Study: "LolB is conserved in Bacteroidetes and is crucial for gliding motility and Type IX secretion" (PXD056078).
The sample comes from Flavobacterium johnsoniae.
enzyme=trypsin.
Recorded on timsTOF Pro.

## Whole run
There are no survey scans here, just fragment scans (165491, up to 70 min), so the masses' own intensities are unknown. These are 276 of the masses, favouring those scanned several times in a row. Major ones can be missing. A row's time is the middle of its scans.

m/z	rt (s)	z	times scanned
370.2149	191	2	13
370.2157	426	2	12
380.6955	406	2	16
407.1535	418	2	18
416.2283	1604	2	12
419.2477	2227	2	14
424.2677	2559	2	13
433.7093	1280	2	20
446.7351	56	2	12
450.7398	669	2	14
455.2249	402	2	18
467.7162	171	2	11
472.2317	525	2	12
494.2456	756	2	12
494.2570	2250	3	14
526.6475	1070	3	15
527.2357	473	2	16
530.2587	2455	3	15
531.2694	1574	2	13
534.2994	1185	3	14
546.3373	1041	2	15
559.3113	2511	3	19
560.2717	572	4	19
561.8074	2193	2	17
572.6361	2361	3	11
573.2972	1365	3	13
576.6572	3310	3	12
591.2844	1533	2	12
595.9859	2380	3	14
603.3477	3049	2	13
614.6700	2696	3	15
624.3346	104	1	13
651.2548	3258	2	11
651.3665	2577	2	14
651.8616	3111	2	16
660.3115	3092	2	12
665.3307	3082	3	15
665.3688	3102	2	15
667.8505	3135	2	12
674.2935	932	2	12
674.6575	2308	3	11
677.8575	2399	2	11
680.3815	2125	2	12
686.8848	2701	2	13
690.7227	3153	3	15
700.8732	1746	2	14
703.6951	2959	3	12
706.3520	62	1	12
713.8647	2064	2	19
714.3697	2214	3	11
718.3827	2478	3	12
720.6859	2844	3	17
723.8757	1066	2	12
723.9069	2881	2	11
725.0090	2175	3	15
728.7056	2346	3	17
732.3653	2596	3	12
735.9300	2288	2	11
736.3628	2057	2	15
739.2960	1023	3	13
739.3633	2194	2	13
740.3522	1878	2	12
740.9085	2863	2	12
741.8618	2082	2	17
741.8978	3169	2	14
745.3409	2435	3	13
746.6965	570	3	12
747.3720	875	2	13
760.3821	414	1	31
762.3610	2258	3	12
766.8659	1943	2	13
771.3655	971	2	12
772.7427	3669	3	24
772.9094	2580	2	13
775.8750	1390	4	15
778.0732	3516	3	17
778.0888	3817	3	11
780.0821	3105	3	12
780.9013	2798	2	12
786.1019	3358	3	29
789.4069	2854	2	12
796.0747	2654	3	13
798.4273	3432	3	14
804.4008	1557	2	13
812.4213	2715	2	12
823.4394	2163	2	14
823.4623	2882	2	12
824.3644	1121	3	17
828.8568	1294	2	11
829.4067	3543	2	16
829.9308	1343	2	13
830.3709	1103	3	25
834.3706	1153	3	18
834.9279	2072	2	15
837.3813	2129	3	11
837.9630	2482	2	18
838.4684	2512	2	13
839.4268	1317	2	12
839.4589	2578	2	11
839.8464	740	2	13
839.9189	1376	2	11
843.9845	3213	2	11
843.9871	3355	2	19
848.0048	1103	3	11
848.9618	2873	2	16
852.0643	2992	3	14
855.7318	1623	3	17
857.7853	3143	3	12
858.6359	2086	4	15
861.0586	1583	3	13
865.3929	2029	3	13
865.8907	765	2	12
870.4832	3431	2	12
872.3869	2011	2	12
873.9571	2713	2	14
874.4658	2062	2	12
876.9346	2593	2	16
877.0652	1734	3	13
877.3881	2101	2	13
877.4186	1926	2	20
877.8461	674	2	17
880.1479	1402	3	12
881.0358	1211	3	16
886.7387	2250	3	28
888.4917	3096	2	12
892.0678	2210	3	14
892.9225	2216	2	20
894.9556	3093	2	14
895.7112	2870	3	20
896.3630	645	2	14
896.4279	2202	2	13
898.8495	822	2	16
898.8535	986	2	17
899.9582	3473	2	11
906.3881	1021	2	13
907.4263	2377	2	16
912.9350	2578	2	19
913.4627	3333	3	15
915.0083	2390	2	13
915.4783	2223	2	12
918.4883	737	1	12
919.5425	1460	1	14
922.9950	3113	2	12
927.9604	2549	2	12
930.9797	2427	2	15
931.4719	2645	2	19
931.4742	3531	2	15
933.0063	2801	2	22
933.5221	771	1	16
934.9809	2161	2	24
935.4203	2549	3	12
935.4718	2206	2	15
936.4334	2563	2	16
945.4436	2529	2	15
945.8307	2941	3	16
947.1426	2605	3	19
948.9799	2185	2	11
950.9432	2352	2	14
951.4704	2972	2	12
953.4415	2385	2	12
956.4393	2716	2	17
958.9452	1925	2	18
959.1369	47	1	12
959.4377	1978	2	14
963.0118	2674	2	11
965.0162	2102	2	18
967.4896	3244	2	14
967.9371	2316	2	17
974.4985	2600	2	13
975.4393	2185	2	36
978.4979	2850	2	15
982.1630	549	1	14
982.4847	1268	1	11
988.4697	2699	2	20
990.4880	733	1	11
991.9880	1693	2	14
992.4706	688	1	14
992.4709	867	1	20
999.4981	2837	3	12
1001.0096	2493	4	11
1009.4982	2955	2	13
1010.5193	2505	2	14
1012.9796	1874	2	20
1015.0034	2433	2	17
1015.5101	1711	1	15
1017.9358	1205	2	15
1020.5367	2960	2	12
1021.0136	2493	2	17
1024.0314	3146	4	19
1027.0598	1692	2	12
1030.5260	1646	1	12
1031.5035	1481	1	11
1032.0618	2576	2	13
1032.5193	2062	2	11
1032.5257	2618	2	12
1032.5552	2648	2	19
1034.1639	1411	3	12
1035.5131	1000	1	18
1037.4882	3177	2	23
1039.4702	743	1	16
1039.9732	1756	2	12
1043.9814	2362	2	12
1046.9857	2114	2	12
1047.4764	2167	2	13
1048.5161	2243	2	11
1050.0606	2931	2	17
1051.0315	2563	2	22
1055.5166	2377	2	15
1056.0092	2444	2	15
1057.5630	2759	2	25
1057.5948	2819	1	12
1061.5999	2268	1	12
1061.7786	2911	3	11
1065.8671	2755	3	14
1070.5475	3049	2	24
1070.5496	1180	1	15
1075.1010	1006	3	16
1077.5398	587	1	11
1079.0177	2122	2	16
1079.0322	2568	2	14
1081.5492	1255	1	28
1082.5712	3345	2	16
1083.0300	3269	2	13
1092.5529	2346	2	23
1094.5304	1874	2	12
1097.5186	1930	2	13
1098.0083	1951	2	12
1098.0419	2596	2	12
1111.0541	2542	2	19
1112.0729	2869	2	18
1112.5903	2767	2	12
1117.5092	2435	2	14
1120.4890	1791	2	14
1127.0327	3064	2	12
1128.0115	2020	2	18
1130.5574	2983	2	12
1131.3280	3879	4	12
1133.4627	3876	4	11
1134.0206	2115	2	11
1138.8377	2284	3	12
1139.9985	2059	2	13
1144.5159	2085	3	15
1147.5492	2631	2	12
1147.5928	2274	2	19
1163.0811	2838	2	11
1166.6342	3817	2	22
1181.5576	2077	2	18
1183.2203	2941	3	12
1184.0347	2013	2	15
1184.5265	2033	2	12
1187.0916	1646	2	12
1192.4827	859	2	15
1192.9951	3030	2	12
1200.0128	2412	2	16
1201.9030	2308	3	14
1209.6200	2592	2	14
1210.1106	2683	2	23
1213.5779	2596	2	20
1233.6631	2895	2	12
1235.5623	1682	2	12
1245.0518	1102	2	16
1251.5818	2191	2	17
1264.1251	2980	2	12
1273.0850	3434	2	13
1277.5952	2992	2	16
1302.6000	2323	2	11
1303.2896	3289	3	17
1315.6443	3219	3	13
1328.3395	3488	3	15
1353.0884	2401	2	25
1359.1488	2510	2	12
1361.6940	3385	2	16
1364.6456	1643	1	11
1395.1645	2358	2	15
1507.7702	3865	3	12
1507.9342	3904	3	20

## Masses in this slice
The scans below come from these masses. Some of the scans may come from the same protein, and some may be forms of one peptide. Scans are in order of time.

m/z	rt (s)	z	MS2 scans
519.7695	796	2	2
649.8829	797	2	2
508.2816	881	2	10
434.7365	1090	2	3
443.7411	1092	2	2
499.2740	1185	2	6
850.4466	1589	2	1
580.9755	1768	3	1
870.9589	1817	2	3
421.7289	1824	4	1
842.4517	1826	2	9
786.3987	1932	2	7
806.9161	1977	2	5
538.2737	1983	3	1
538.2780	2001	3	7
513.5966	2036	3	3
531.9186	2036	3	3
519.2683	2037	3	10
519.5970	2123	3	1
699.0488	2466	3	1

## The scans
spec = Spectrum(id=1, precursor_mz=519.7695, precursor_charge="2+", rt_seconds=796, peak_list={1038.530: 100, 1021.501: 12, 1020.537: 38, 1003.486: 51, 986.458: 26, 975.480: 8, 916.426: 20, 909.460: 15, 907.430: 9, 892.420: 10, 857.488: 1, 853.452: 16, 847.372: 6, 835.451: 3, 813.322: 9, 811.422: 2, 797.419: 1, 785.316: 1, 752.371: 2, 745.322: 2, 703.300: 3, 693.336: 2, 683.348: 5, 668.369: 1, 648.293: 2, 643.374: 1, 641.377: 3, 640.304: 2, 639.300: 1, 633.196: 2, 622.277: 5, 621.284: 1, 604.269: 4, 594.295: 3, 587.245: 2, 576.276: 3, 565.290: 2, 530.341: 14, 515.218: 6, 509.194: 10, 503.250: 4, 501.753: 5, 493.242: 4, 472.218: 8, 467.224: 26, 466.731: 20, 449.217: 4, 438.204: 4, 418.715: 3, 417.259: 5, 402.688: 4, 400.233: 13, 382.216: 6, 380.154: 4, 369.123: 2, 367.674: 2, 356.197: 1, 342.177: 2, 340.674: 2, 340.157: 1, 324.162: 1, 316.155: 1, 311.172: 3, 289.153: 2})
Top candidate: ANGIELNRK with an aluminium ion in place of three protons (+23.958 Da) (unlocalised)
ID confidence: 0.90
Fragment assignments:
m/z 342.18: y5++
m/z 356.20: b4
m/z 400.23: y3-NH3
m/z 417.26: y3
m/z 418.72: y7-NH3++
m/z 438.20: b8-NH3++
m/z 509.19: b5
m/z 530.34: y4
m/z 604.27: b6-H2O
m/z 622.28: b6
m/z 683.35: y5
m/z 835.45: y7-H2O
m/z 853.45: y7
m/z 892.42: b8
m/z 1038.53: prec

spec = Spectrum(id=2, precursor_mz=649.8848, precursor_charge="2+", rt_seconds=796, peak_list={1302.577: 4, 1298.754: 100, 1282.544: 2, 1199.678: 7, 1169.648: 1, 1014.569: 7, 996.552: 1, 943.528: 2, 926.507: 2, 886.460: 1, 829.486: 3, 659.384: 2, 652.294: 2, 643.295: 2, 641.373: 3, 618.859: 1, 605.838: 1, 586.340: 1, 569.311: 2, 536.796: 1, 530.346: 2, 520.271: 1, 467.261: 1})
Top candidate: VK(cam)ANGIELNRK
ID confidence: 0.85
Fragment assignments:
m/z 530.35: y4
m/z 641.37: prec-NH3++
m/z 659.38: y5
m/z 829.49: y7
m/z 926.51: y8-NH3
m/z 943.53: y8
m/z 996.55: b9
m/z 1014.57: y9
m/z 1199.68: y10
m/z 1298.75: prec

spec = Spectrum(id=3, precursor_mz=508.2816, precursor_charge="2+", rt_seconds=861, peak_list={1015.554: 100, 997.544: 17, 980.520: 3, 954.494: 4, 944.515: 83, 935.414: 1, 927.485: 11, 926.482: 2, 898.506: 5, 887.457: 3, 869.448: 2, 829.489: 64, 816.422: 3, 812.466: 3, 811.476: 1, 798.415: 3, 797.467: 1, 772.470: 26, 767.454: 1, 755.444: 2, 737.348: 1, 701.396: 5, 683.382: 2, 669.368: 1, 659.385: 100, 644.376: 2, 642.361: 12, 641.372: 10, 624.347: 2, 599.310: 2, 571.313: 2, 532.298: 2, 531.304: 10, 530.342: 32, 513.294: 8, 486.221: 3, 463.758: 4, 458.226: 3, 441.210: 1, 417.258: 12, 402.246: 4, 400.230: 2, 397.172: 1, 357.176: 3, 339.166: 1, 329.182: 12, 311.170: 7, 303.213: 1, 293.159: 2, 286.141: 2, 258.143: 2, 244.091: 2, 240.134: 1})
Compared with scan 1, this peptide measures about 22.98 Da lighter. Shared peaks include that scan's y3 and y4. Shifted by that mass: that scan's b5 to 486.22, b6 to 599.31, b8 to 869.45.
Top candidate: AN(deam)GIELNRK
ID confidence: 0.99
Fragment assignments:
m/z 244.09: b3
m/z 286.14: internal-N(deam)GI
m/z 303.21: y2
m/z 329.18: a4
m/z 339.17: b4-H2O
m/z 357.18: b4
m/z 400.23: y3-NH3
m/z 417.26: y3
m/z 458.23: a5
m/z 463.76: y8-H2O++
m/z 486.22: b5
m/z 530.34: y4
m/z 571.31: a6
m/z 599.31: b6
m/z 641.37: y5-H2O
m/z 642.36: y5-NH3
m/z 659.39: y5
m/z 755.44: y6-NH3
m/z 772.47: y6
m/z 811.48: y7-H2O
m/z 812.47: y7-NH3
m/z 829.49: y7
m/z 869.45: b8
m/z 927.49: y8-NH3
m/z 944.52: y8
m/z 1015.55: prec

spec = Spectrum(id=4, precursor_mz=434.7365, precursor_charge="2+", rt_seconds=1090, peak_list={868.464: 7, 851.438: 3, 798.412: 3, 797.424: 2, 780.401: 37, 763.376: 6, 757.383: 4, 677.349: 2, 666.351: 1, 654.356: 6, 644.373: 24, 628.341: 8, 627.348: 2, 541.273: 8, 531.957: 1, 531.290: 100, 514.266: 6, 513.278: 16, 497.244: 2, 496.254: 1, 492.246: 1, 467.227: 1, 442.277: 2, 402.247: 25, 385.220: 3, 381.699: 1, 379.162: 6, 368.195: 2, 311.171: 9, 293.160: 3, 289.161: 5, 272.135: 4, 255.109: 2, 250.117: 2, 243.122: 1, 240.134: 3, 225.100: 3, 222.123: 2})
Top candidate: no reliable match

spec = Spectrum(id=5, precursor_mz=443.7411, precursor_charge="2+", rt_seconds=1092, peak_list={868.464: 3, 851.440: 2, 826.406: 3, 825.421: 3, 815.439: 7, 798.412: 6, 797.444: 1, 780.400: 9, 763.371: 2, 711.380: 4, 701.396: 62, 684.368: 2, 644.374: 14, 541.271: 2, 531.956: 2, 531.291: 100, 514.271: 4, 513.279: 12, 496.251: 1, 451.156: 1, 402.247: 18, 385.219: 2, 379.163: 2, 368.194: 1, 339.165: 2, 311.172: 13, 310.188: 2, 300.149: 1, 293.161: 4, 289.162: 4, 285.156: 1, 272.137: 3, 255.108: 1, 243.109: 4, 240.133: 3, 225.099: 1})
Top candidate: ANGIELNR
ID confidence: 0.99
Fragment assignments:
m/z 225.10: b3-H2O
m/z 243.11: b3
m/z 272.14: y2-NH3
m/z 285.16: internal-NGI
m/z 289.16: y2
m/z 339.17: b4-NH3
m/z 385.22: y3-NH3
m/z 402.25: y3
m/z 513.28: y4-H2O
m/z 531.29: y4
m/z 644.37: y5
m/z 684.37: y6-NH3
m/z 701.40: y6
m/z 798.41: y7-NH3
m/z 815.44: y7

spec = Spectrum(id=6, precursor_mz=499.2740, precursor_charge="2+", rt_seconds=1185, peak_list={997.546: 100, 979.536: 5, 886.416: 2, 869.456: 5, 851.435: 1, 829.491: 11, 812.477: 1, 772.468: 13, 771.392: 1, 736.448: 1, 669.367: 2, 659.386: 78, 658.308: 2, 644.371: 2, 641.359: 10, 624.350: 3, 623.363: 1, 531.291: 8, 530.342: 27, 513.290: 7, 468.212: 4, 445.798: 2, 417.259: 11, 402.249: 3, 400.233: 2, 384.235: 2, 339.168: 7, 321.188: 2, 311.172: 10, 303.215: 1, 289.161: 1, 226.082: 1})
Compared with scan 3, the neutral mass is about 18.02 Da lighter. Shared peaks include scan 3's y2, y3, y4, y5, y6 and y7. Moved by the same mass: that scan's b3 to 226.08, b4 to 339.17, b5 to 468.21, b8 to 851.44.
Top candidate: AN(-nh3)GIELNRK
ID confidence: 0.75
Fragment assignments:
m/z 226.08: b3
m/z 303.22: y2
m/z 311.17: a4
m/z 321.19: y5-H2O++
m/z 339.17: b4
m/z 384.24: internal-LNR
m/z 400.23: y3-NH3
m/z 417.26: y3
m/z 468.21: b5
m/z 530.34: y4
m/z 659.39: y5
m/z 772.47: y6
m/z 829.49: y7
m/z 851.44: b8
m/z 997.55: prec

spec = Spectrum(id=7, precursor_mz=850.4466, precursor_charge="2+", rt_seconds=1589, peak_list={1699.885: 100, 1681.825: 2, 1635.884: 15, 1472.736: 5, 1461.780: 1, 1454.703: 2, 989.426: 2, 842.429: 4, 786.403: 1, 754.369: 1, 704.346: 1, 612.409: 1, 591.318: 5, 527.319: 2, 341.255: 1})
Top candidate: KVLADLAM(ox)NHPEAFK
ID confidence: 0.90
Fragment assignments:
m/z 341.26: b3
m/z 527.32: b5
m/z 591.32: y5
m/z 786.40: y14++
m/z 842.43: y7
m/z 1454.70: y13-H2O
m/z 1472.74: y13
m/z 1699.89: prec

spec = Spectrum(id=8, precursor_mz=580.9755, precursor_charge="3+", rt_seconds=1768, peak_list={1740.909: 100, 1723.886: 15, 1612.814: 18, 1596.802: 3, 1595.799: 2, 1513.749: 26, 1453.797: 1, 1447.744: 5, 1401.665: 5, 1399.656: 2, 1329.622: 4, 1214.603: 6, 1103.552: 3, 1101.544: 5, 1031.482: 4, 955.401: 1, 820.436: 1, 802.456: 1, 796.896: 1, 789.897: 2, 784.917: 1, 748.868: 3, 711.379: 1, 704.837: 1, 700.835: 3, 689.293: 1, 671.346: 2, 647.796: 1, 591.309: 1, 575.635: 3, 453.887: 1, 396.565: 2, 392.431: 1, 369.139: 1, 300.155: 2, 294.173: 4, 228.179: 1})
Top candidate: KVLADLAMNH(cam)PEAFK
ID confidence: 0.55
Other candidates: KVLADLAM(cam)NHPEAFK (0.15)
These differ only in where the modification sits.
Fragment assignments under the best match:
m/z 300.16: internal-LAD
m/z 591.31: y5
m/z 700.84: y12++
m/z 748.87: y13-NH3++
m/z 1214.60: y10
m/z 1329.62: y11
m/z 1447.74: b13
m/z 1513.75: y13
m/z 1595.80: y14-NH3
m/z 1596.80: y14-NH3 isotope
m/z 1612.81: y14
m/z 1740.91: prec

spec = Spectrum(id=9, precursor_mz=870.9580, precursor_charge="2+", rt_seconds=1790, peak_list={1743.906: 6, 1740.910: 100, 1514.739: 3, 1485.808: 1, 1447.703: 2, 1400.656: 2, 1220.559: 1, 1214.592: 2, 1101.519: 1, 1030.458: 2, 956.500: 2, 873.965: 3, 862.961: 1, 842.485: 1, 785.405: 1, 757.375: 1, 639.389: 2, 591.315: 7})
Top candidate: KVLADLAMNH(cam)PEAFK
ID confidence: 0.40
Fragment assignments:
m/z 591.32: y5
m/z 757.38: y13++
m/z 785.41: y6
m/z 842.49: b8
m/z 1030.46: y8
m/z 1101.52: y9
m/z 1214.59: y10
m/z 1400.66: y12
m/z 1740.91: prec

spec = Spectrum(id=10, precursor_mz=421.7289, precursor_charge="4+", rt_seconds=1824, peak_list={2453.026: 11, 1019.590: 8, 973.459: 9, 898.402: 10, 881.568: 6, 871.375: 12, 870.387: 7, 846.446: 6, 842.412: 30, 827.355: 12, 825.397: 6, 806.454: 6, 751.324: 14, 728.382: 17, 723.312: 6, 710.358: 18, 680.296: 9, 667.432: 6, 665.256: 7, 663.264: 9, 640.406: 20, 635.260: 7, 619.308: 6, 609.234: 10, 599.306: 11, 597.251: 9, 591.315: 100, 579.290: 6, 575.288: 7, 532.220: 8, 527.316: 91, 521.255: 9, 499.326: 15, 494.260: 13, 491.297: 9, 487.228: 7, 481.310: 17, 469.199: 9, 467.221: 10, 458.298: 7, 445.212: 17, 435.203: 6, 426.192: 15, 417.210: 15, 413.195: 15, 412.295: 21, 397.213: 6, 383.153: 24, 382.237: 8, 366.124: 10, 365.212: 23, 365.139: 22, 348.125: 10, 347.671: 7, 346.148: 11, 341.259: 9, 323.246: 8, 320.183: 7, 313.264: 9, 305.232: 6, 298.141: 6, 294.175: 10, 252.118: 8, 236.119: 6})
Against scan 7, the neutral mass is about 15.99 Da lighter. Recurring here: that scan's b3, b5, y5 and y7.
Top candidate: KVLADLAMNHPEAFK
ID confidence: 0.99
Fragment assignments:
m/z 298.14: internal-PEA
m/z 313.26: a3
m/z 323.25: b3-H2O
m/z 341.26: b3
m/z 365.21: y3
m/z 412.30: b4
m/z 413.20: y7-NH3++
m/z 487.23: y8++
m/z 494.26: y4
m/z 499.33: a5
m/z 527.32: b5
m/z 579.29: y10++
m/z 591.32: y5
m/z 640.41: b6
m/z 710.36: y6-H2O
m/z 728.38: y6
m/z 825.40: y7-NH3
m/z 842.41: y7
m/z 973.46: y8

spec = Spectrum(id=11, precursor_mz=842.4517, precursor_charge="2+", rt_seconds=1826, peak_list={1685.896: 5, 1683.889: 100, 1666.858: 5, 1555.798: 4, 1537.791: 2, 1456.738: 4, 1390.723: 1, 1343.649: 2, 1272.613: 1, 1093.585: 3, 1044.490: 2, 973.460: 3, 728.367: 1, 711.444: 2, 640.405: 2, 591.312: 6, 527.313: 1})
The same neutral mass as scan 10, in a different charge state and at about the same time. Recurring here: scan 10's b5, b6, y5, y6 and y8.
Top candidate: KVLADLAMNHPEAFK
ID confidence: 0.99
Fragment assignments:
m/z 527.31: b5
m/z 591.31: y5
m/z 640.41: b6
m/z 711.44: b7
m/z 728.37: y6
m/z 973.46: y8
m/z 1044.49: y9
m/z 1093.59: b10
m/z 1272.61: y11
m/z 1343.65: y12
m/z 1390.72: b13
m/z 1456.74: y13
m/z 1537.79: b14
m/z 1555.80: y14
m/z 1683.89: prec

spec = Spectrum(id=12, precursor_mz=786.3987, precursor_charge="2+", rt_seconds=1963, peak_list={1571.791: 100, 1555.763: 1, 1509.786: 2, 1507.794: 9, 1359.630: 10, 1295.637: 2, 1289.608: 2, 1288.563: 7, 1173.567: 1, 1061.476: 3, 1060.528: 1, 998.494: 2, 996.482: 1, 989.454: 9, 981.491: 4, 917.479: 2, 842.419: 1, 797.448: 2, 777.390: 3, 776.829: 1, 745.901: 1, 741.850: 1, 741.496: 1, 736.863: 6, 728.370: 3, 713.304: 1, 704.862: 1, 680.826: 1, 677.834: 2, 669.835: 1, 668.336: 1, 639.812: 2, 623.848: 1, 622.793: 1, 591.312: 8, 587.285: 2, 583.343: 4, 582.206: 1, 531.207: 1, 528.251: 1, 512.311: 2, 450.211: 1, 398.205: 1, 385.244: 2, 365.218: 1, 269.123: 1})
Relative to scan 10, the neutral mass is about 112.10 Da lighter. Shared peaks include scan 10's y3, y5, y6 and y7.
Top candidate: VLADLAM(ox)NHPEAFK
ID confidence: 0.99
Fragment assignments:
m/z 365.22: y3
m/z 512.31: b5
m/z 583.34: b6
m/z 587.29: y10++
m/z 591.31: y5
m/z 639.81: b12++
m/z 704.86: y13-CH4SO++
m/z 728.37: y6
m/z 736.86: y13++
m/z 777.39: prec-H2O++
m/z 842.42: y7
m/z 917.48: b9-CH4SO
m/z 981.49: b9
m/z 989.45: y8
m/z 996.48: y9-CH4SO
m/z 1060.53: b10-H2O
m/z 1173.57: y10
m/z 1295.64: y12-CH4SO
m/z 1359.63: y12
m/z 1571.79: prec

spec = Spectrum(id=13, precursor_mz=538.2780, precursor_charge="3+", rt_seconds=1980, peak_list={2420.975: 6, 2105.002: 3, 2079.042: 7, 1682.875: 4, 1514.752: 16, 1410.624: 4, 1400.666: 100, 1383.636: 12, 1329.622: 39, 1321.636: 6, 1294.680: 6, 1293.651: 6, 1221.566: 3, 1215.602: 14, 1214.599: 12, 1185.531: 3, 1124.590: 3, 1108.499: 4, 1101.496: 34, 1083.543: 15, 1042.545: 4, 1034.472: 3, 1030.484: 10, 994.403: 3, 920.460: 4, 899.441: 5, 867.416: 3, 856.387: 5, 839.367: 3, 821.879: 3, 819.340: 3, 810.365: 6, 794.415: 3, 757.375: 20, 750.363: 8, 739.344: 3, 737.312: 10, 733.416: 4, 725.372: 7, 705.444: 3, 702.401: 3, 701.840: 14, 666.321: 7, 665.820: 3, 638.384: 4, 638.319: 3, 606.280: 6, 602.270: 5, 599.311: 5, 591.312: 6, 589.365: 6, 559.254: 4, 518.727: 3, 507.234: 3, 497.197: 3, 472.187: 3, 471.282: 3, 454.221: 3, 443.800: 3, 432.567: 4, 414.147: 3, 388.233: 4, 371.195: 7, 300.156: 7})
Against scan 12, the neutral mass is about 41.03 Da heavier. The peaks in common include that scan's y5. Shifted by that mass, divided by the ion's charge: scan 12's y8 to 1030.48, y10 to 1214.60, y12 to 1400.67, y13++ to 757.38.
Top candidate: VLADLAMNH(cam)PEAFK
ID confidence: 0.75
Fragment assignments:
m/z 300.16: internal-LAD
m/z 371.20: internal-ADLA
m/z 507.23: y8-NH3++
m/z 591.31: y5
m/z 757.38: y13++
m/z 899.44: y7
m/z 1030.48: y8
m/z 1101.50: y9
m/z 1214.60: y10
m/z 1215.60: y10 isotope
m/z 1329.62: y11
m/z 1383.64: y12-NH3
m/z 1400.67: y12

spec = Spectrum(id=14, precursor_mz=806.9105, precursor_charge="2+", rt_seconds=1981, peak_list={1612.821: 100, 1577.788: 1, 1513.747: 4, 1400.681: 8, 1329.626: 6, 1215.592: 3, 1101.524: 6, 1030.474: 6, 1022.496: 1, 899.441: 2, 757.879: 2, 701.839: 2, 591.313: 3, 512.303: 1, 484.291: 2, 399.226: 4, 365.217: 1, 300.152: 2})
Compared with scan 12, this peptide measures about 41.02 Da heavier. Recurring here: that scan's b5, y3 and y5. Shifted by that mass: that scan's b9 to 1022.50, y8 to 1030.47, y12 to 1400.68.
Top candidate: VLADLAMNH(cam)PEAFK
ID confidence: 0.70
Fragment assignments:
m/z 365.22: y3
m/z 399.23: b4
m/z 512.30: b5
m/z 591.31: y5
m/z 899.44: y7
m/z 1022.50: b9
m/z 1030.47: y8
m/z 1101.52: y9
m/z 1329.63: y11
m/z 1400.68: y12
m/z 1513.75: y13
m/z 1612.82: prec

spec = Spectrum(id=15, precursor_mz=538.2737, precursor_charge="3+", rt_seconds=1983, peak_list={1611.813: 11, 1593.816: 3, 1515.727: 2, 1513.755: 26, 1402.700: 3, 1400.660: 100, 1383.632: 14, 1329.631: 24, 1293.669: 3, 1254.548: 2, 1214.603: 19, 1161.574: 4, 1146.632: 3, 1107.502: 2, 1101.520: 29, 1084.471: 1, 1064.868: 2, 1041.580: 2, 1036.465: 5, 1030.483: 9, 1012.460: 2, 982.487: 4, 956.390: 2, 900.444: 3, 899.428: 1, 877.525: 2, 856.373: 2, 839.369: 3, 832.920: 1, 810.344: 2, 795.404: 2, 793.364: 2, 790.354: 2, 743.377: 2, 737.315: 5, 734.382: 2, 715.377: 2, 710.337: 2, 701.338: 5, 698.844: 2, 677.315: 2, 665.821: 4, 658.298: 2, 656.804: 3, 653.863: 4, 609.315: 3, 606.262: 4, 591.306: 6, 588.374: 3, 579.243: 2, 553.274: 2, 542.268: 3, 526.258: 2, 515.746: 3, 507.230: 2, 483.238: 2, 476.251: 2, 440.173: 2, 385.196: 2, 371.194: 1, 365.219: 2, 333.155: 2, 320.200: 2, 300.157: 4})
Compared with scan 12, this peptide measures about 41.02 Da heavier. Shared peaks include scan 12's y3. Moved by the same mass: that scan's y8 to 1030.48, y10 to 1214.60, y12 to 1400.66.
Top candidate: VLADLAMNH(cam)PEAFK
ID confidence: 0.70
Fragment assignments:
m/z 300.16: internal-LAD
m/z 365.22: y3
m/z 371.19: internal-ADLA
m/z 440.17: internal-MNH(cam)
m/z 476.25: y4-H2O
m/z 507.23: y8-NH3++
m/z 515.75: y8++
m/z 656.80: y11-NH3++
m/z 1012.46: y8-H2O
m/z 1030.48: y8
m/z 1101.52: y9
m/z 1214.60: y10
m/z 1329.63: y11
m/z 1383.63: y12-NH3
m/z 1400.66: y12
m/z 1513.76: y13

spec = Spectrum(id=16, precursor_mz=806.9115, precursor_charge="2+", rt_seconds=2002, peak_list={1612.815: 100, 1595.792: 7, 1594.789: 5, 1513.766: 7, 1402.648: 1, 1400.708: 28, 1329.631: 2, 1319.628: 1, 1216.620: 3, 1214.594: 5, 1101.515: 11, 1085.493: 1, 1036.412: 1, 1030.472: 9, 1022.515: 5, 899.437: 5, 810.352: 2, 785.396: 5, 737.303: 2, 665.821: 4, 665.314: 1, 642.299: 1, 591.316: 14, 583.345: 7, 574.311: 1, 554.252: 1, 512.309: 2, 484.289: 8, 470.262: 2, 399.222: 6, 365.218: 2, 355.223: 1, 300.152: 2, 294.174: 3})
Relative to scan 12, this peptide measures about 41.03 Da heavier. Recurring here: that scan's b5, b6, y3 and y5. Moved by the same mass: scan 12's b9 to 1022.52, y8 to 1030.47, y10 to 1214.59.
Top candidate: VLADLAMNH(cam)PEAFK
ID confidence: 0.90
Fragment assignments:
m/z 365.22: y3
m/z 399.22: b4
m/z 512.31: b5
m/z 583.35: b6
m/z 591.32: y5
m/z 665.31: y11++
m/z 785.40: y6
m/z 899.44: y7
m/z 1022.52: b9
m/z 1030.47: y8
m/z 1101.52: y9
m/z 1214.59: y10
m/z 1319.63: b12
m/z 1329.63: y11
m/z 1513.77: y13
m/z 1612.82: prec

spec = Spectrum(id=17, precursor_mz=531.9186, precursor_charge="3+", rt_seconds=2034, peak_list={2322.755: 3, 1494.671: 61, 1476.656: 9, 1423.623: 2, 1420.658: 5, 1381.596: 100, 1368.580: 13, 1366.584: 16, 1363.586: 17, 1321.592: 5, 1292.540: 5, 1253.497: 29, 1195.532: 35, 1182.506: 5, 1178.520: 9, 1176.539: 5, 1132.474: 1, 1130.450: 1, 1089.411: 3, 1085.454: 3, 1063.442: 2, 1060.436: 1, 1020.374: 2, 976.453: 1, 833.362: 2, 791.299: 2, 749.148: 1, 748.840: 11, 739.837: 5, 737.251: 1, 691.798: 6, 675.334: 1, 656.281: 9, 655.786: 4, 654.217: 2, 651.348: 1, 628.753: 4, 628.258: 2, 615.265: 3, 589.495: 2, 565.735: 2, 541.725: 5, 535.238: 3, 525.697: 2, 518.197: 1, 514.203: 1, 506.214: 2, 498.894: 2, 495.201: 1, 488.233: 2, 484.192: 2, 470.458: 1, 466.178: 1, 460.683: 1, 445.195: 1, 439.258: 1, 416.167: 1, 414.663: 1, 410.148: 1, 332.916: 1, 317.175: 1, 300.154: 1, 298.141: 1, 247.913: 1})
Against scan 16, this peptide measures about 19.07 Da lighter. Moved by the same mass, divided by the ion's charge: that scan's y10 to 1195.53, y11++ to 655.79, y13 to 1494.67.
Top candidate: VLADLAMNHPEAFK plus a calcium ion in place of two protons (+37.947 Da), site not determined
ID confidence: 0.90
Fragment assignments:
m/z 506.21: y8++
m/z 514.20: y4-H2O
m/z 541.73: y9++
m/z 615.27: b11++
m/z 655.79: y11++
m/z 1178.52: y10-NH3
m/z 1195.53: y10
m/z 1292.54: y11-H2O
m/z 1363.59: y12-H2O
m/z 1381.60: y12
m/z 1476.66: y13-H2O
m/z 1494.67: y13

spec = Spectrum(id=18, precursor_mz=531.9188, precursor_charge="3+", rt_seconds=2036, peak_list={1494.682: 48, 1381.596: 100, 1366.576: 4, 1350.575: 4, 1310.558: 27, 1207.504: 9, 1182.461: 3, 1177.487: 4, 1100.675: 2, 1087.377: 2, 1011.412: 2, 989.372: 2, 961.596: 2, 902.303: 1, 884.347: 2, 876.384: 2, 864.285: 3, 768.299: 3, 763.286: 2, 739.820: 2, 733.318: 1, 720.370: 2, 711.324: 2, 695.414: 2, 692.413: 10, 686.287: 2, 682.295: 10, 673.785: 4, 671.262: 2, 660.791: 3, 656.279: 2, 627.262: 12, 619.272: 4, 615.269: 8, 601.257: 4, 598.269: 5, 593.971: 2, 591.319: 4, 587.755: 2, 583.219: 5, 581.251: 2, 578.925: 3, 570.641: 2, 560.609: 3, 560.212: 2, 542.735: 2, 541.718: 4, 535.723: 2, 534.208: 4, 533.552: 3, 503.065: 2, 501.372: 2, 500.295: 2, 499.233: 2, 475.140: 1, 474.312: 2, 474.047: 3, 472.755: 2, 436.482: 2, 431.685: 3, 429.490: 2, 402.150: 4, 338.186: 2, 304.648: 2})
Same precursor as scan 17 and at about the same time. Shared peaks include scan 17's b11++, y12 and y13.
Top candidate: VLADLAMNHPEAFK, carrying a calcium ion in place of two protons (+37.947 Da) at an undetermined site
ID confidence: 0.90
Fragment assignments:
m/z 431.69: y7-H2O++
m/z 598.27: y10++
m/z 615.27: b11++
m/z 682.30: y12-H2O++
m/z 1011.41: y8
m/z 1310.56: y11
m/z 1381.60: y12
m/z 1494.68: y13

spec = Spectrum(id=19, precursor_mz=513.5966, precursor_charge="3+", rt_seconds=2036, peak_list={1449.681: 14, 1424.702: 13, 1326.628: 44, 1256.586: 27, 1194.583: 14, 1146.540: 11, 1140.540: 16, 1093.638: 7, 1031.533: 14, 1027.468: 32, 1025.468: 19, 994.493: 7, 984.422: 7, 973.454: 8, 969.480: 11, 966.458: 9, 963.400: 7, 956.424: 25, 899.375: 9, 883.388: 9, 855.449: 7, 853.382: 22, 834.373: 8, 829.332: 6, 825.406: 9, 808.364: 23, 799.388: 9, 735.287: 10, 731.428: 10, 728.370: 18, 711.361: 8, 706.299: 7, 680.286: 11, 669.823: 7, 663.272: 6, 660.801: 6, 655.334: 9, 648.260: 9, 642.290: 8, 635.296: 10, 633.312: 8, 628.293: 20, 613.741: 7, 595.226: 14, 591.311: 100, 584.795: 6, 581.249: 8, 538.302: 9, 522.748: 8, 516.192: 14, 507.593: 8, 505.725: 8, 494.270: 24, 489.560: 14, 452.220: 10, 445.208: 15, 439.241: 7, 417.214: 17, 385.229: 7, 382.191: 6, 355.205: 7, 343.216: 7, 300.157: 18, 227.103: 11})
Top candidate: unidentified

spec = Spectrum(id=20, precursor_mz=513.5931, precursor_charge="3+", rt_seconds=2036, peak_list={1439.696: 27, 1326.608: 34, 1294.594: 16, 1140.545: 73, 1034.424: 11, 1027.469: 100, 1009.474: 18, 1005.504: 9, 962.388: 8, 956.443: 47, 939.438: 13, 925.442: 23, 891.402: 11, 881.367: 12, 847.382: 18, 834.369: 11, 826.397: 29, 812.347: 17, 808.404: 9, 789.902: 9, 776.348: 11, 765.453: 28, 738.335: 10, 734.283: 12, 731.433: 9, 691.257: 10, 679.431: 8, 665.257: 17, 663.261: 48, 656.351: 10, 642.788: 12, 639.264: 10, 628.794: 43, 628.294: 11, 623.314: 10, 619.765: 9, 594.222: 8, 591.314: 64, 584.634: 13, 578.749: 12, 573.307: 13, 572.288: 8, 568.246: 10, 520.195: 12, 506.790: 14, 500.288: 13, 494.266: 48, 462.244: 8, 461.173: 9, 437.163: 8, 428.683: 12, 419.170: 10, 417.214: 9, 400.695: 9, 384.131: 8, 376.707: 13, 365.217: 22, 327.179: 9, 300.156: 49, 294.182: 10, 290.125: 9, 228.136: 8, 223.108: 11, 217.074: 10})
Compared with scan 16, this peptide measures about 74.05 Da lighter. Recurring here: scan 16's y3 and y5. Shifted by that mass, divided by the ion's charge: that scan's y8 to 956.44, y9 to 1027.47, y10 to 1140.55, y11++ to 628.29, y13 to 1439.70.
Top candidate: VLADLAMN(-nh3)HPEAFK
ID confidence: 0.70
Fragment assignments:
m/z 294.18: y2
m/z 300.16: internal-LAD
m/z 365.22: y3
m/z 437.16: internal-AMN(-nh3)H
m/z 494.27: y4
m/z 573.31: y5-H2O
m/z 591.31: y5
m/z 628.29: y11++
m/z 956.44: y8
m/z 1009.47: y9-H2O
m/z 1027.47: y9
m/z 1140.55: y10
m/z 1326.61: y12
m/z 1439.70: y13

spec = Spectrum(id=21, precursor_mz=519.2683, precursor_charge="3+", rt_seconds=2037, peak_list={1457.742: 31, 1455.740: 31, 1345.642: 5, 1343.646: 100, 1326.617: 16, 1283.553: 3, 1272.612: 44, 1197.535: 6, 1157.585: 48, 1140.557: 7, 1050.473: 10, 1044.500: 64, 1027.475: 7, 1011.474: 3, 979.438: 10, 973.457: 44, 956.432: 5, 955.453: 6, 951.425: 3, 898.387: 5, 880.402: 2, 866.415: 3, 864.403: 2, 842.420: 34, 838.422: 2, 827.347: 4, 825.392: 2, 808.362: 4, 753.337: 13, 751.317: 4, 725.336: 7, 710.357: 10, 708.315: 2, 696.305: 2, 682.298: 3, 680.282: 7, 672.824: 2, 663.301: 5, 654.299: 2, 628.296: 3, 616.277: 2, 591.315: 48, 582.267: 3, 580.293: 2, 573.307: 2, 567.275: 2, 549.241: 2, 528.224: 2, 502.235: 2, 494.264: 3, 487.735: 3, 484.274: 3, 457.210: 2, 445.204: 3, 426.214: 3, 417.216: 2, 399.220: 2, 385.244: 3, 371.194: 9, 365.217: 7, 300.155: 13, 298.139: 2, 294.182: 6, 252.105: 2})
Relative to scan 16, the neutral mass is about 57.03 Da lighter. Shared peaks include scan 16's b4, y3 and y5. Shifted by that mass: that scan's y7 to 842.42, y8 to 973.46, y9 to 1044.50, y10 to 1157.59, y11 to 1272.61.
Top candidate: VLADLAMNHPEAFK
ID confidence: 0.99
Fragment assignments:
m/z 294.18: y2
m/z 298.14: internal-PEA
m/z 300.16: internal-LAD
m/z 365.22: y3
m/z 371.19: internal-ADLA
m/z 399.22: b4
m/z 494.26: y4
m/z 573.31: y5-H2O
m/z 591.32: y5
m/z 628.30: y11-NH3++
m/z 710.36: y6-H2O
m/z 825.39: y7-NH3
m/z 842.42: y7
m/z 955.45: y8-H2O
m/z 956.43: y8-NH3
m/z 973.46: y8
m/z 1027.48: y9-NH3
m/z 1044.50: y9
m/z 1140.56: y10-NH3
m/z 1157.59: y10
m/z 1272.61: y11
m/z 1326.62: y12-NH3
m/z 1343.65: y12

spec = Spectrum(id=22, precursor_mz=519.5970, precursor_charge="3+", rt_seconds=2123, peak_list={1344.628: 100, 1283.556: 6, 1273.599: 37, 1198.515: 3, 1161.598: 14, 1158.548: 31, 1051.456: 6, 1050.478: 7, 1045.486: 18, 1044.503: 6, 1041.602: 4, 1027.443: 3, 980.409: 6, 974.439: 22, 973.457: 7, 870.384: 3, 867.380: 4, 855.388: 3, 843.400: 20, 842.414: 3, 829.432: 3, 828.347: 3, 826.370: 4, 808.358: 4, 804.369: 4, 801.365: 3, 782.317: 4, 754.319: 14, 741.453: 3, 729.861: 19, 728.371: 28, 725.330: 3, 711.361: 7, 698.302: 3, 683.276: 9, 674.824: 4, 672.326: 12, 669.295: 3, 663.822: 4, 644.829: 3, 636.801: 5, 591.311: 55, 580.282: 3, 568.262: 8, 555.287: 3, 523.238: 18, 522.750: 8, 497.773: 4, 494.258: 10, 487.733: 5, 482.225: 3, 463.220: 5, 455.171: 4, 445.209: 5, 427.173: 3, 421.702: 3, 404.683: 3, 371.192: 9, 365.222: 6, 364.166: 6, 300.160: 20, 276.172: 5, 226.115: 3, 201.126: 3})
Against scan 21, this peptide measures about 0.99 Da heavier. Recurring here: that scan's y3, y4 and y5. Moved by the same mass: scan 21's y7 to 843.40, y8 to 974.44, y9 to 1045.49, y10 to 1158.55, y11 to 1273.60.
Top candidate: VLADLAMN(deam)HPEAFK
ID confidence: 0.98
Fragment assignments:
m/z 276.17: y2-H2O
m/z 365.22: y3
m/z 371.19: internal-ADLA
m/z 445.21: internal-PEAF
m/z 455.17: internal-AMN(deam)H
m/z 487.73: y8++
m/z 494.26: y4
m/z 523.24: y9++
m/z 591.31: y5
m/z 663.82: y12-H2O++
m/z 728.37: y6
m/z 826.37: y7-NH3
m/z 843.40: y7
m/z 974.44: y8
m/z 1045.49: y9
m/z 1158.55: y10
m/z 1273.60: y11
m/z 1344.63: y12

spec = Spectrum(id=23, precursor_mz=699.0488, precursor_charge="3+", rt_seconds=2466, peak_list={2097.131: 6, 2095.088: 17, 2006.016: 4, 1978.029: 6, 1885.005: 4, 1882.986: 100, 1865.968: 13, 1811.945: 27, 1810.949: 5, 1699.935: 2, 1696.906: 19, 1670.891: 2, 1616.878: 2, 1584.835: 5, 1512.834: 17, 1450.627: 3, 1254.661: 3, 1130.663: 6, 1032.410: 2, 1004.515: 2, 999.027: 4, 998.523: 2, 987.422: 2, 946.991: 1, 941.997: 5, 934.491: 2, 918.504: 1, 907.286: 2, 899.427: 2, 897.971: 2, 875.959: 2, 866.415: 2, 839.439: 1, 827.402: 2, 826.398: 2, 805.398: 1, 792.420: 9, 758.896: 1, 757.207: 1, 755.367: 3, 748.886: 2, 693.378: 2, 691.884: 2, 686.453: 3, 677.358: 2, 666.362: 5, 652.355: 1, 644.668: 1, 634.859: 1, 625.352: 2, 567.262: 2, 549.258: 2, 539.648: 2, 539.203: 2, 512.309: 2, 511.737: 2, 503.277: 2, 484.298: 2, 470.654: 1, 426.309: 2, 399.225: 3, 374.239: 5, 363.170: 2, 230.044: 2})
Relative to scan 16, the neutral mass is about 482.32 Da heavier. The peaks in common include scan 16's b4 and b5. Shifted by that mass: scan 16's y10 to 1696.91 (y15 here), y11 to 1811.95 (y16 here).
Top candidate: VLADLAMNHPEAFKAILNK
ID confidence: 0.90
Fragment assignments:
m/z 374.24: y3
m/z 399.23: b4
m/z 426.31: internal-KAIL
m/z 512.31: b5
m/z 625.35: y11-H2O++
m/z 686.45: y6
m/z 693.38: prec-NH3+++
m/z 792.42: y14++
m/z 897.97: y16-NH3++
m/z 942.00: y17++
m/z 998.52: y18++
m/z 999.03: y18++ isotope
m/z 1130.66: y10
m/z 1696.91: y15
m/z 1811.95: y16
m/z 1865.97: y17-NH3
m/z 1882.99: y17
m/z 1978.03: y18-H2O

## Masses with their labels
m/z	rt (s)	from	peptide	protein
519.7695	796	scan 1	ANGIELNRK, carrying an aluminium ion in place of three protons (+23.958 Da) at an undetermined site	rplT
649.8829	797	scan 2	VK(cam)ANGIELNRK	rplT
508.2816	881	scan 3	AN(deam)GIELNRK	rplT
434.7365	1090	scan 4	unknown	-
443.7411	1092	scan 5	ANGIELNR	rplT
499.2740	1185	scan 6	AN(-nh3)GIELNRK (uncertain)	rplT, if the peptide is right
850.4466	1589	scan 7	KVLADLAM(ox)NHPEAFK	rplT
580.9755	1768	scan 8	KVLADLAMNH(cam)PEAFK (uncertain)	rplT, if the peptide is right
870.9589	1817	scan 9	KVLADLAMNH(cam)PEAFK (only a guess)	rplT, if the peptide is right
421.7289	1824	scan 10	KVLADLAMNHPEAFK	rplT
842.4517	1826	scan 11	KVLADLAMNHPEAFK	rplT
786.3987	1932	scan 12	VLADLAM(ox)NHPEAFK	rplT
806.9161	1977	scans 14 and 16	VLADLAMNH(cam)PEAFK	rplT
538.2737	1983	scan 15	VLADLAMNH(cam)PEAFK (uncertain)	rplT, if the peptide is right
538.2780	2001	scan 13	VLADLAMNH(cam)PEAFK (uncertain)	rplT, if the peptide is right
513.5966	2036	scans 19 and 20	VLADLAMN(-nh3)HPEAFK (uncertain)	rplT, if the peptide is right
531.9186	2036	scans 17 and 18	VLADLAMNHPEAFK with a calcium ion in place of two protons (+37.947 Da) (unlocalised)	rplT
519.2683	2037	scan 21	VLADLAMNHPEAFK	rplT
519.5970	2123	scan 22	VLADLAMN(deam)HPEAFK	rplT
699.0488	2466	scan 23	VLADLAMNHPEAFKAILNK	rplT

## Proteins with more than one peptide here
- Scans 1, 2, 3, 5, 7, 10, 11, 12, 16, 17, 18, 21, 22 and 23: 6 peptides of Large ribosomal subunit protein bL20 (rplT, A5FP04). These scans cover residues 83-112 of its 114 residues. Scans 6, 8, 9, 13, 14, 15 and 20 may belong here too.